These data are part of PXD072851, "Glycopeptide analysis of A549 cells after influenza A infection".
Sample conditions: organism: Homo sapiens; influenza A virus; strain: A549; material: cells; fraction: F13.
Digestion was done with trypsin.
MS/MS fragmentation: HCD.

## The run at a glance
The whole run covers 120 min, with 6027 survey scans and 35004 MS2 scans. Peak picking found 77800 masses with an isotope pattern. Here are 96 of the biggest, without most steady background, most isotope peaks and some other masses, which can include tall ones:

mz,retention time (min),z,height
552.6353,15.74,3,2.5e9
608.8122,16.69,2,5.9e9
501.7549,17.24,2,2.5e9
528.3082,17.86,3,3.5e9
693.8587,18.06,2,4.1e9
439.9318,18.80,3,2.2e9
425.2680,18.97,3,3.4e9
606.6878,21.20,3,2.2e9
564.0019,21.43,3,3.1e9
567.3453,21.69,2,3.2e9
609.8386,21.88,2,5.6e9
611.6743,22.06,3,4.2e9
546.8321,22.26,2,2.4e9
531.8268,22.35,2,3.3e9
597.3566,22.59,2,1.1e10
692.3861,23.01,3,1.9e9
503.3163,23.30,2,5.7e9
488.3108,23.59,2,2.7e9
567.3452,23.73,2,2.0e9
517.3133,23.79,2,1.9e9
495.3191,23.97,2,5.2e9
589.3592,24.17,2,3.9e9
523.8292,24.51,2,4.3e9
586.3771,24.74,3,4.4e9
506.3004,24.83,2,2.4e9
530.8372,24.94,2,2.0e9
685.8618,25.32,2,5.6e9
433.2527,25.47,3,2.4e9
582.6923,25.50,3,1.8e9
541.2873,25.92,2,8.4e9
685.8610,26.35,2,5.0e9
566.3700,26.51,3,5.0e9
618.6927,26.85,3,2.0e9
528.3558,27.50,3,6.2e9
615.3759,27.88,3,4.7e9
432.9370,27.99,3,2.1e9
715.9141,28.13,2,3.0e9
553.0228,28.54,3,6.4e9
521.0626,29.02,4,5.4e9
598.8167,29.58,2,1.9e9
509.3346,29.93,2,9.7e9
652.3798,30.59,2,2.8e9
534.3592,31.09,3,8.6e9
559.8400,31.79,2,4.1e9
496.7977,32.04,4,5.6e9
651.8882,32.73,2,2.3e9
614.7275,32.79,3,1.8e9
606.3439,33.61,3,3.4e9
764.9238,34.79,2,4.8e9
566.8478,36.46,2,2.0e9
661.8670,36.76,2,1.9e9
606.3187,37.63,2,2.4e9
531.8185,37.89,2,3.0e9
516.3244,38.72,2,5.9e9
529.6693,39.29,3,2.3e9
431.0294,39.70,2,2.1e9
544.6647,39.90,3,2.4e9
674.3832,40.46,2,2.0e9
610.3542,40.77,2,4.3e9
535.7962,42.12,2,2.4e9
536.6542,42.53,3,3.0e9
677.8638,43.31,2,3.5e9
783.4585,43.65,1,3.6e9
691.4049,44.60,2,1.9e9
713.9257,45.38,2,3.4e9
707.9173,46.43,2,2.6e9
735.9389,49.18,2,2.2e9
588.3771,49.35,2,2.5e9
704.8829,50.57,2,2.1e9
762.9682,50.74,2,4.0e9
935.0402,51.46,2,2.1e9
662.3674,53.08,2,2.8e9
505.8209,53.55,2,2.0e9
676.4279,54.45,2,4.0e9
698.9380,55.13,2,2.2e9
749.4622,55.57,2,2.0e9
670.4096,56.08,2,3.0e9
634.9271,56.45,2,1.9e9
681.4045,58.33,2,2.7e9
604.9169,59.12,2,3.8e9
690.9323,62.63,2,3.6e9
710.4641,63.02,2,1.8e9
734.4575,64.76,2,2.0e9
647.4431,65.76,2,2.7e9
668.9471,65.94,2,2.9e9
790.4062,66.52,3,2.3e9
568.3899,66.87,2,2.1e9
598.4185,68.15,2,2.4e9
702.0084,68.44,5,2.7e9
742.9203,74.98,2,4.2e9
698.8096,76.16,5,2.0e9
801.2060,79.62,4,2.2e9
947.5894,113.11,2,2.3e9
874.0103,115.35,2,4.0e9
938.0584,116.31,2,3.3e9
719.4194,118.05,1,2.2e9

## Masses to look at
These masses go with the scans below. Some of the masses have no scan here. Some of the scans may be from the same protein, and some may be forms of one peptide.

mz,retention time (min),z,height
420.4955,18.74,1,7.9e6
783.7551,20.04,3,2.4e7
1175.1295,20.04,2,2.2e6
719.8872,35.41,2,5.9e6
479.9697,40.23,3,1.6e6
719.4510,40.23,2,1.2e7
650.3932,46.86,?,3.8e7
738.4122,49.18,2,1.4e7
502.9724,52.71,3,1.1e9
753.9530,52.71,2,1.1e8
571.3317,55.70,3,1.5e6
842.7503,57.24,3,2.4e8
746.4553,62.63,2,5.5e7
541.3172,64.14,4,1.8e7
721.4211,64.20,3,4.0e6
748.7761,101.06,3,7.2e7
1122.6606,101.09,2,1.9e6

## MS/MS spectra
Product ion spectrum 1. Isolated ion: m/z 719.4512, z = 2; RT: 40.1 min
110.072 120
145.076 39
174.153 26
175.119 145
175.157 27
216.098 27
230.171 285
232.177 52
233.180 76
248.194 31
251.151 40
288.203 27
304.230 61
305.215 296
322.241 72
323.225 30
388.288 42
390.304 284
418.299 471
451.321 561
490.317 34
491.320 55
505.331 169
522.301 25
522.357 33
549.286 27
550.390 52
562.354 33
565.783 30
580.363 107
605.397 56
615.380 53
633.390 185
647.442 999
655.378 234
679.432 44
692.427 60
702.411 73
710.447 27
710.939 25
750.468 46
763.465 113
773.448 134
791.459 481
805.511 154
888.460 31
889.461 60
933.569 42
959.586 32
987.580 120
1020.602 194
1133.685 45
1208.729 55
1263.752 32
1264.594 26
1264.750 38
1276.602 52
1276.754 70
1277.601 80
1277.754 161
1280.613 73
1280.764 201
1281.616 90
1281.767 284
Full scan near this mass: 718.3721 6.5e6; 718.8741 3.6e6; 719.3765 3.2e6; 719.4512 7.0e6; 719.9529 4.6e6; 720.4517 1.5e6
Suggested sequence: (+304.21)-ISQSAPVK(+304.21) (99%)
What each peak is: y3 647.442; y1 451.321; b5 791.459; b1 418.299; tag ion 305.215; a1 390.304; y7 1020.602; b3 633.390; b2 505.331; y5 805.511; b5-H2O 773.448; b7 987.580; a5 763.465; b4-H2O 702.411; a3 605.397; b3-H2O 615.380; y2 550.390; y6 933.569; a7 959.586; internal SQ 216.098; parent-H2O++ 710.447; parent-NH3++ 710.939

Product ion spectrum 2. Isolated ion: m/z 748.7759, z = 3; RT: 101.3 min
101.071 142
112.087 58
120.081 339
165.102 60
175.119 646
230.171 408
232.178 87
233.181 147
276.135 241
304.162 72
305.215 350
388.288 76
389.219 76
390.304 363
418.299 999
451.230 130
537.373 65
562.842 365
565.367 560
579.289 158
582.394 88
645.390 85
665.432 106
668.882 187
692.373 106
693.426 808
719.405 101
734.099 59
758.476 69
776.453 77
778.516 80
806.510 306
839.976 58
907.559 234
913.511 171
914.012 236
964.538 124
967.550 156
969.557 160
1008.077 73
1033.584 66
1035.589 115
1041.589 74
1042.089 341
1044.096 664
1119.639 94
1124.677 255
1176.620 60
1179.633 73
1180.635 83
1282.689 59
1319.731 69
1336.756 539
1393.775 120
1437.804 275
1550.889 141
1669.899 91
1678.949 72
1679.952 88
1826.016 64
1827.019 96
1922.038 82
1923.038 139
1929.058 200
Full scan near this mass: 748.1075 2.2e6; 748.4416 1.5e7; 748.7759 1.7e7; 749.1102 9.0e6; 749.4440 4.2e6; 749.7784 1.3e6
Suggested sequence: (+304.21)-LFQITPDK(+304.21)IQFER selected as M+1 (99%)
What each peak is: b1 418.299; b3 693.426; y1 175.119; b2 565.367; y8 1336.756; y6++ 562.842; a1 390.304; tag ion 305.215; F immonium 120.081; b4 806.510; y9 1437.804; y6 1124.677; internal FQ 276.135; y12++ isotope 914.012; b5 907.559; y8++ 668.882; y12++ 913.511; y4 579.289; Q immonium 101.071; y10 1550.889; y3 451.230; a3 665.432; y5 692.373; y9++ 719.405; y12 isotope 1827.019; b7 1119.639; y11 isotope 1679.952; internal PDK(+304.21) 645.390; a4 778.516; internal FQI 389.219; y2 304.162; y11 1678.949; internal PDK(+304.21)I 758.476; y8-NH3 1319.731; a2 537.373; y12 1826.016; R-NH3 immonium 112.087; y11++ 839.976

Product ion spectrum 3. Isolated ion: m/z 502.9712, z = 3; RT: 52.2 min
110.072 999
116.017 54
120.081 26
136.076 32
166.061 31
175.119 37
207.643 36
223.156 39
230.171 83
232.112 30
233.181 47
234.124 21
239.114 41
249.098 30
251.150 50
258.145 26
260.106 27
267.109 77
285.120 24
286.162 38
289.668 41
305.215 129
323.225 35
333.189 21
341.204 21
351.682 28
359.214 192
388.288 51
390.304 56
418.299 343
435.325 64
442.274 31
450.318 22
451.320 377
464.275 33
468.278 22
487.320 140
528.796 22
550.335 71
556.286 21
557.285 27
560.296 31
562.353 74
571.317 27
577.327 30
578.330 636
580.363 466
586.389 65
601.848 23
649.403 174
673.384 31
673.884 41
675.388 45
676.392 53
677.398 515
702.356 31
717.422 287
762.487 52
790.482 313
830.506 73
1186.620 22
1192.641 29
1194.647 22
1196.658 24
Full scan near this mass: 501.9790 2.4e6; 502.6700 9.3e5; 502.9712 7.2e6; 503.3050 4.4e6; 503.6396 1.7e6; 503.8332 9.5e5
Suggested sequence: (+304.21)-LC(+57.02)VLHEK(+304.21) (99%)
What each peak is: H immonium 110.072; b2 578.330; b3 677.398; y2 580.363; y1 451.320; b1 418.299; b4 790.482; y3 717.422; y3++ 359.214; a3 649.403; tag ion 305.215; internal HE 267.109; y2-H2O 562.353; y4 830.506; a2 550.335; a1 390.304; a4 762.487; internal LH 251.150; internal HE-CO 239.114; internal LH-CO 223.156; b5++ 464.275; internal C(+57.02)V-CO 232.112; internal HE-H2O 249.098; internal C(+57.02)V 260.106; b6++ 528.796

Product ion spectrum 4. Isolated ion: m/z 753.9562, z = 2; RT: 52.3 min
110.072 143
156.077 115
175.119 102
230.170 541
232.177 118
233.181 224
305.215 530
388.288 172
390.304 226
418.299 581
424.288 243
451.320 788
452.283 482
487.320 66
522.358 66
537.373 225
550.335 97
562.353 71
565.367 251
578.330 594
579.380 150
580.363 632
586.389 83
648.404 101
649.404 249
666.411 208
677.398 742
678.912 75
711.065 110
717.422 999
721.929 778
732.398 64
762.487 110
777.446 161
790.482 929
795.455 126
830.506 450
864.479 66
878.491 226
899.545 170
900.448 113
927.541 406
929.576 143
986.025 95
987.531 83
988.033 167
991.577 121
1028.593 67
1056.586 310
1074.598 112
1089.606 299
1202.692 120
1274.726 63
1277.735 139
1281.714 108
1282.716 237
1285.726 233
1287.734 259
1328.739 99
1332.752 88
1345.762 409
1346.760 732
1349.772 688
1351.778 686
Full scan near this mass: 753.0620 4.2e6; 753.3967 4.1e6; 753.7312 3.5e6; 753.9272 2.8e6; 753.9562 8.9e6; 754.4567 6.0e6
The same neutral mass as scan 3, in a different charge state and at about the same time. Recurring here: scan 3's b1, b2, b3, b4, y1, y2, y3 and y4.
Suggested sequence: (+304.21)-LC(+57.02)VLHEK(+304.21) (99%)
What each peak is: y3 717.422; b4 790.482; y1 451.320; b3 677.398; y2 580.363; b2 578.330; b1 418.299; tag ion 305.215; y4 830.506; b5 927.541; b6 1056.586; y6 1089.606; a3 649.404; a1 390.304; a5 899.545; H immonium 110.072; y5 929.576; a4 762.487; a2 550.335; y2-H2O 562.353; a6 1028.593

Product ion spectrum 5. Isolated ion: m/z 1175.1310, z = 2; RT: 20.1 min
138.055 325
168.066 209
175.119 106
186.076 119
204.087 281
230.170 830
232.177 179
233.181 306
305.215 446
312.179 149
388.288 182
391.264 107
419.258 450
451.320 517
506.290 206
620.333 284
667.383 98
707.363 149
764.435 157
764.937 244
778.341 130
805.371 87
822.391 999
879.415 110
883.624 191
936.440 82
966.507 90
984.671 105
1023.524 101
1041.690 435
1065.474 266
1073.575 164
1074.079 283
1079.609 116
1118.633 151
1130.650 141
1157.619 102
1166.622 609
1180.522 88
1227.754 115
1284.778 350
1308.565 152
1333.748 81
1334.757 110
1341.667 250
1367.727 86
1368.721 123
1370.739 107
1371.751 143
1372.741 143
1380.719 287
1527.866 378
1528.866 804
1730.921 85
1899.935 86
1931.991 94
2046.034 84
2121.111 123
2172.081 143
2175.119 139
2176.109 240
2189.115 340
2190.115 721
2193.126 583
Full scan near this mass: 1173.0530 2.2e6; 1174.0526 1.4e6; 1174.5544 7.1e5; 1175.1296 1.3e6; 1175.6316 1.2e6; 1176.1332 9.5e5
Suggested sequence: (+304.21)-NSNSDGGEGGEGTK(+304.21)K(+304.21) (99%)
What each peak is: b5 822.391; parent-NH3++ 1166.622; y1 451.320; b1 419.258; tag ion 305.215; y4 1041.690; y10 1527.866; y7 1284.778; b3 620.333; b8 1065.474; y10++ isotope 764.937; b2 506.290; y2 883.624; y10++ 764.435; b11 1308.565; b4 707.363; y6 1227.754; b6 879.415; a1 391.264; y3 984.671; b5-NH3 805.371; b7 936.440

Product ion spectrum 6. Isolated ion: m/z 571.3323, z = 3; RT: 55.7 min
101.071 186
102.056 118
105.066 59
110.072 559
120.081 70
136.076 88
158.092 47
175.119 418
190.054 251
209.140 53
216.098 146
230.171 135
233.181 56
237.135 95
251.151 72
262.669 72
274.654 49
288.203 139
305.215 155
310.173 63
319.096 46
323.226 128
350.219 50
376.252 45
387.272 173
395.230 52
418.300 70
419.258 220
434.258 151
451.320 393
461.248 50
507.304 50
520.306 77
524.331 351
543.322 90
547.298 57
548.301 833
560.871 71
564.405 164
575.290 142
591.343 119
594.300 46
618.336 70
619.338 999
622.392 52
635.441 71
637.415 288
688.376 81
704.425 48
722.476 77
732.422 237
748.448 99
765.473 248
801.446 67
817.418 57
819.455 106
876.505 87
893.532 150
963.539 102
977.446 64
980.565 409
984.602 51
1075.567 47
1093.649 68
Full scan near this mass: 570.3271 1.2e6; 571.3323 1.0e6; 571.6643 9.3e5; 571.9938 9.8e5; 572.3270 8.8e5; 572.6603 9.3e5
Suggested sequence: (+304.21)-NEAISQQLHVLR (99%)
What each peak is: b3 619.338; b2 548.301; H immonium 110.072; y1 175.119; y8 980.565; y4 524.331; y5 637.415; y6 765.473; b4 732.422; b1 419.258; Q immonium 101.071; y3 387.272; tag ion 305.215; y7 893.532; internal SQ 216.098; y2 288.203; a3 591.343; E immonium 102.056; b5 819.455; y8-NH3 963.539; y6-NH3 748.448; internal HV 237.135; y7-NH3 876.505; a2 520.306; y4++ 262.669; internal LH 251.151; y9 1093.649; b5-H2O 801.446; internal HV-CO 209.140; y4-NH3 507.304; internal LHV 350.219; a4 704.425; y1-NH3 158.092; b7 1075.567

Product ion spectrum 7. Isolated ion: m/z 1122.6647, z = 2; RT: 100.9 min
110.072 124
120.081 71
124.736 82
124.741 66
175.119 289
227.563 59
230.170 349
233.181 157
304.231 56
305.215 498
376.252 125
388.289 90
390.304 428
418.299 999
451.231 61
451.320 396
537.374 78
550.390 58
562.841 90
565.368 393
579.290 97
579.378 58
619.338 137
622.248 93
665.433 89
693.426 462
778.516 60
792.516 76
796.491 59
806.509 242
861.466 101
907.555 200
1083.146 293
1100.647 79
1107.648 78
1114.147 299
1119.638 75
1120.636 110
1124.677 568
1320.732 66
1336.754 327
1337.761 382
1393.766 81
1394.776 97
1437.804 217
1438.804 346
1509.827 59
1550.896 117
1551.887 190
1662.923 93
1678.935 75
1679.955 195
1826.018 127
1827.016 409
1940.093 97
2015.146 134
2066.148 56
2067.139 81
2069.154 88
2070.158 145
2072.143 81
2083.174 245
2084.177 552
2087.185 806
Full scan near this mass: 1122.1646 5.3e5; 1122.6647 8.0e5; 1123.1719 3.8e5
Suggested sequence: (+304.21)-LFQITPDK(+304.21)IQFER selected as M+1 (99%)
What each peak is: b1 418.299; y6 1124.677; tag ion 305.215; b3 693.426; a1 390.304; y12 isotope 1827.016; b2 565.368; y8 isotope 1337.761; y9 isotope 1438.804; y8 1336.754; y1 175.119; b4 806.509; y9 1437.804; b5 907.555; y10 isotope 1551.887; y12 1826.018; y10 1550.896; b7 isotope 1120.636; y4 579.290; y6++ 562.841; a3 665.433; a2 537.374; y6-NH3 1107.648; b7 1119.638; y11 1678.935; F immonium 120.081; y3 451.231; a4 778.516

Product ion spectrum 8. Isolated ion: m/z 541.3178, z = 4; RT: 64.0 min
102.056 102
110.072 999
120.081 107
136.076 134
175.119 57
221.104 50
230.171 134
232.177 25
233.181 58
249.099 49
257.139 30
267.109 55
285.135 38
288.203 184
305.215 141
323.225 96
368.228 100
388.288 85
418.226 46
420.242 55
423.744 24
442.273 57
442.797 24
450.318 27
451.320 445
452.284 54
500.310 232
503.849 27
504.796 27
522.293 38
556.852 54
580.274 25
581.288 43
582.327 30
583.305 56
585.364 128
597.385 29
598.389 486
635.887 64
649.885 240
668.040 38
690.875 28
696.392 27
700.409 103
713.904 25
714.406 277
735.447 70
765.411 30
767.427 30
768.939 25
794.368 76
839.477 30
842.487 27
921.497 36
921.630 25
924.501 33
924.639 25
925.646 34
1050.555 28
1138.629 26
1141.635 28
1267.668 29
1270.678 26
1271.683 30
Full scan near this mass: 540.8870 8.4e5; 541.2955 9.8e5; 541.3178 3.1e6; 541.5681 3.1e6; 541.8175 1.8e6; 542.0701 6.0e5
Suggested sequence: (+304.21)-FK(+304.21)DLGEEHFK(+304.21) (99%)
What each peak is: H immonium 110.072; y2 598.389; y1 451.320; b7++ 714.406; b6++ 649.885; b3++ 500.310; tag ion 305.215; b5++ 585.364; F immonium 120.081; E immonium 102.056; y3++ 368.228; y3 735.447; internal EH 267.109; b1 452.284; b4++ 556.852; internal EH-H2O 249.099; internal HF 285.135; b8+++ 522.293; y7++ 582.327; internal HF-CO 257.139; y6 1050.555; b2++ 442.797; y4-H2O++ 423.744

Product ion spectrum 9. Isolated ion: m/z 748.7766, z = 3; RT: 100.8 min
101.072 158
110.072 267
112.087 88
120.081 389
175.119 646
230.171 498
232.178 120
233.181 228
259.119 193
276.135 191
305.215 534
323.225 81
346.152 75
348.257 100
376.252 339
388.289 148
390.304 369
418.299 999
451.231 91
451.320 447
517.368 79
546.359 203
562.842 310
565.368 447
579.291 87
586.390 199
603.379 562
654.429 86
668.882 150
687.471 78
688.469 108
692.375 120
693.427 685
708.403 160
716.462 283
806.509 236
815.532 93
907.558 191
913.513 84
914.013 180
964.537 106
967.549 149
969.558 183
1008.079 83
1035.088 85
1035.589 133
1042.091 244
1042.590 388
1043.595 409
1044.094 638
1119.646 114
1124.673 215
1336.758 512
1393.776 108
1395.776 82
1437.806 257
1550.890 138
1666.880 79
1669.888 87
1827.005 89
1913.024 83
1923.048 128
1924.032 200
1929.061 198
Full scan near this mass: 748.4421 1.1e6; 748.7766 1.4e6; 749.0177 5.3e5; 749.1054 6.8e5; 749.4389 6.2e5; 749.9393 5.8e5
Suggested sequence: (+304.21)-LFQITPDK(+304.21)IQFER selected as M+1 (99%)
What each peak is: b1 418.299; b3 693.427; y1 175.119; tag ion 305.215; y8 1336.758; b2 565.368; F immonium 120.081; a1 390.304; y6++ 562.842; y9 1437.806; b4 806.509; y6 1124.673; internal FQ 276.135; b5 907.558; y12++ isotope 914.013; Q immonium 101.072; y8++ 668.882; y10 1550.890; y5 692.375; b7 1119.646; y3 451.231; R-NH3 immonium 112.087; y4 579.291; y12++ 913.513

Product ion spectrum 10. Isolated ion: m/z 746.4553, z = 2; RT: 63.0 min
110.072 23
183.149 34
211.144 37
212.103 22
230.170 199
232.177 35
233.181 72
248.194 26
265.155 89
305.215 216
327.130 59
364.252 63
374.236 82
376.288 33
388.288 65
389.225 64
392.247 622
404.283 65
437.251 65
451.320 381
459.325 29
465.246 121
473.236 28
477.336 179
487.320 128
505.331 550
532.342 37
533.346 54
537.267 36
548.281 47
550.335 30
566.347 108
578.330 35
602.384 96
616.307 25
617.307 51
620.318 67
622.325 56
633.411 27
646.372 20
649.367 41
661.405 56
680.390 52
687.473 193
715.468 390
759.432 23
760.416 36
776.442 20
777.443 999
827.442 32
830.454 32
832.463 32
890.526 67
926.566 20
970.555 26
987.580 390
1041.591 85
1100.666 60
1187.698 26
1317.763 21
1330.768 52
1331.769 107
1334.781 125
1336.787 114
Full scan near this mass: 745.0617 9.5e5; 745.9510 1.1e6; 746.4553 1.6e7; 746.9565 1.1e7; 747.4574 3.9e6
Suggested sequence: (+304.21)-SLPLPNDK(+304.21) (99%)
What each peak is: y4 777.443; b1 392.247; b2 505.331; y6 987.580; b4 715.468; y1 451.320; tag ion 305.215; a4 687.473; a2 477.336; b2-H2O 487.320; y2 566.347; b3 602.384; b7 1041.591; y5 890.526; y5-NH3++ 437.251; y4++ 389.225; a1 364.252; y7 1100.666; internal PND 327.130; y3 680.390; internal LP 211.144; y4-NH3 760.416; internal PLPND 537.267; internal LP-CO 183.149; y6-NH3 970.555; y4-H2O 759.432; internal PN 212.103; b6 926.566

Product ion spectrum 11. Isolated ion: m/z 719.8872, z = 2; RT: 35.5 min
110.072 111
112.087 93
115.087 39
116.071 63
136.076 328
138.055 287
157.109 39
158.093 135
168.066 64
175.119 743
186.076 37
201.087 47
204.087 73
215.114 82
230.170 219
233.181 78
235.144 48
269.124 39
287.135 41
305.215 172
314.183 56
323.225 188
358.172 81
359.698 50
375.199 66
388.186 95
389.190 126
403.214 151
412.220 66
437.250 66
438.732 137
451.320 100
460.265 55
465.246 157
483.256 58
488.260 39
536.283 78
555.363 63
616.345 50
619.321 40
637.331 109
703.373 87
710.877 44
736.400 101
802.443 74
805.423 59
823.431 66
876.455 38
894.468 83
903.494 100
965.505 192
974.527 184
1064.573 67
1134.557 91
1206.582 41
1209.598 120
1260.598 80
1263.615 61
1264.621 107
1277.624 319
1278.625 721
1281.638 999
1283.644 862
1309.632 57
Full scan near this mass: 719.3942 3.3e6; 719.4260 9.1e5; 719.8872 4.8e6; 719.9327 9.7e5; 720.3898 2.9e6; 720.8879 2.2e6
Suggested sequence: (+304.21)-C(+57.02)ATVSAAVAER (99%)
What each peak is: y1 175.119; b7 965.505; y10 974.527; tag ion 305.215; b1 465.246; y1-NH3 158.093; b3 637.331; b4 736.400; y9 903.494; R-NH3 immonium 112.087; y7 703.373; b6 894.468; y3-NH3 358.172; b2 536.283; y8 802.443; b8 1064.573; y3 375.199; a1 437.250; b5 823.431; b5-H2O 805.423; y6 616.345; parent-H2O++ 710.877; y2-NH3 287.135; b3-H2O 619.321; y1-H2O 157.109; b6-H2O 876.455

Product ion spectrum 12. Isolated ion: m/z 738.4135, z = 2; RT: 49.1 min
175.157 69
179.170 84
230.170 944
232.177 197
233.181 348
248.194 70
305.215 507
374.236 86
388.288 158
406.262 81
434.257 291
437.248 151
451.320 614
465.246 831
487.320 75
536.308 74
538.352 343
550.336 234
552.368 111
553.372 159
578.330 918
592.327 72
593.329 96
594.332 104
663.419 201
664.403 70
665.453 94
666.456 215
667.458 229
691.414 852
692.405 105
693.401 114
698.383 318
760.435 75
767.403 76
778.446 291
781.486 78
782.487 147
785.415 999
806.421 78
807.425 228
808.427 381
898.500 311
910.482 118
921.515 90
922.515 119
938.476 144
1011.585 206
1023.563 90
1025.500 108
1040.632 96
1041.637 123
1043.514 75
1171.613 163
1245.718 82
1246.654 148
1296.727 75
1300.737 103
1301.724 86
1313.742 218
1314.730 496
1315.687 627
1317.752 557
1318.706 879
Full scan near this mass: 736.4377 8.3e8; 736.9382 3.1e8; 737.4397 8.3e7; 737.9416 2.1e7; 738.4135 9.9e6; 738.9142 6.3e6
Suggested sequence: (+304.21)-C(+57.02)LISC(+57.02)SK(+304.21) (99%)
What each peak is: y4 785.415; b2 578.330; b3 691.414; b1 465.246; y1 451.320; tag ion 305.215; y2 538.352; y3 698.383; y5 898.500; b4 778.446; a2 550.336; y6 1011.585; a3 663.419; a1 437.248; b5 938.476; a5 910.482; b6 1025.500; y4-H2O 767.403; b4-H2O 760.435

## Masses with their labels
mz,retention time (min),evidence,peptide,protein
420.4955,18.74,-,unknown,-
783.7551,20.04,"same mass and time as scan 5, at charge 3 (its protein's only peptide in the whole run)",(+304.21)-NSNSDGGEGGEGTK(+304.21)K(+304.21),ARFGAP1 (rests on one peptide)
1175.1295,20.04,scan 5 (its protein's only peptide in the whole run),(+304.21)-NSNSDGGEGGEGTK(+304.21)K(+304.21),ARFGAP1 (rests on one peptide)
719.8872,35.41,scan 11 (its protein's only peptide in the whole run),(+304.21)-C(+57.02)ATVSAAVAER,TSPYL1 (rests on one peptide)
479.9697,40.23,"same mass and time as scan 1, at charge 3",(+304.21)-ISQSAPVK(+304.21),YAP1
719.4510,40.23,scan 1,(+304.21)-ISQSAPVK(+304.21),YAP1
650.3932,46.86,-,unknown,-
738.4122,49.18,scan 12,(+304.21)-C(+57.02)LISC(+57.02)SK(+304.21),UTP4
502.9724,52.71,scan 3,(+304.21)-LC(+57.02)VLHEK(+304.21),"ALB of Bos taurus, a contaminant"
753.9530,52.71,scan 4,(+304.21)-LC(+57.02)VLHEK(+304.21),"ALB of Bos taurus, a contaminant"
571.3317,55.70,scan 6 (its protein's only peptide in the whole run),(+304.21)-NEAISQQLHVLR,EPG5 (rests on one peptide)
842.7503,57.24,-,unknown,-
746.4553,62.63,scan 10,(+304.21)-SLPLPNDK(+304.21),UTP4
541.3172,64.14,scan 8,(+304.21)-FK(+304.21)DLGEEHFK(+304.21),"ALB of Bos taurus, a contaminant"
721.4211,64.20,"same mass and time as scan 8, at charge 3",(+304.21)-FK(+304.21)DLGEEHFK(+304.21),"ALB of Bos taurus, a contaminant"
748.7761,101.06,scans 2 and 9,(+304.21)-LFQITPDK(+304.21)IQFER selected as M+1,UTP4
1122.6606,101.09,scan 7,(+304.21)-LFQITPDK(+304.21)IQFER selected as M+1,UTP4

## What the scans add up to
- Scans 2, 7, 9, 10 and 12: 3 peptides of U3 small nucleolar RNA-associated protein 4 homolog (UTP4, Q969X6). These scans cover residues 127-139, 336-342 and 610-617 of its 686 residues.
- Scans 3, 4 and 8: 2 peptides of Albumin (ALB, P02769, Bos taurus), a common contaminant. These scans cover residues 35-44 and 483-489 of its 607 residues.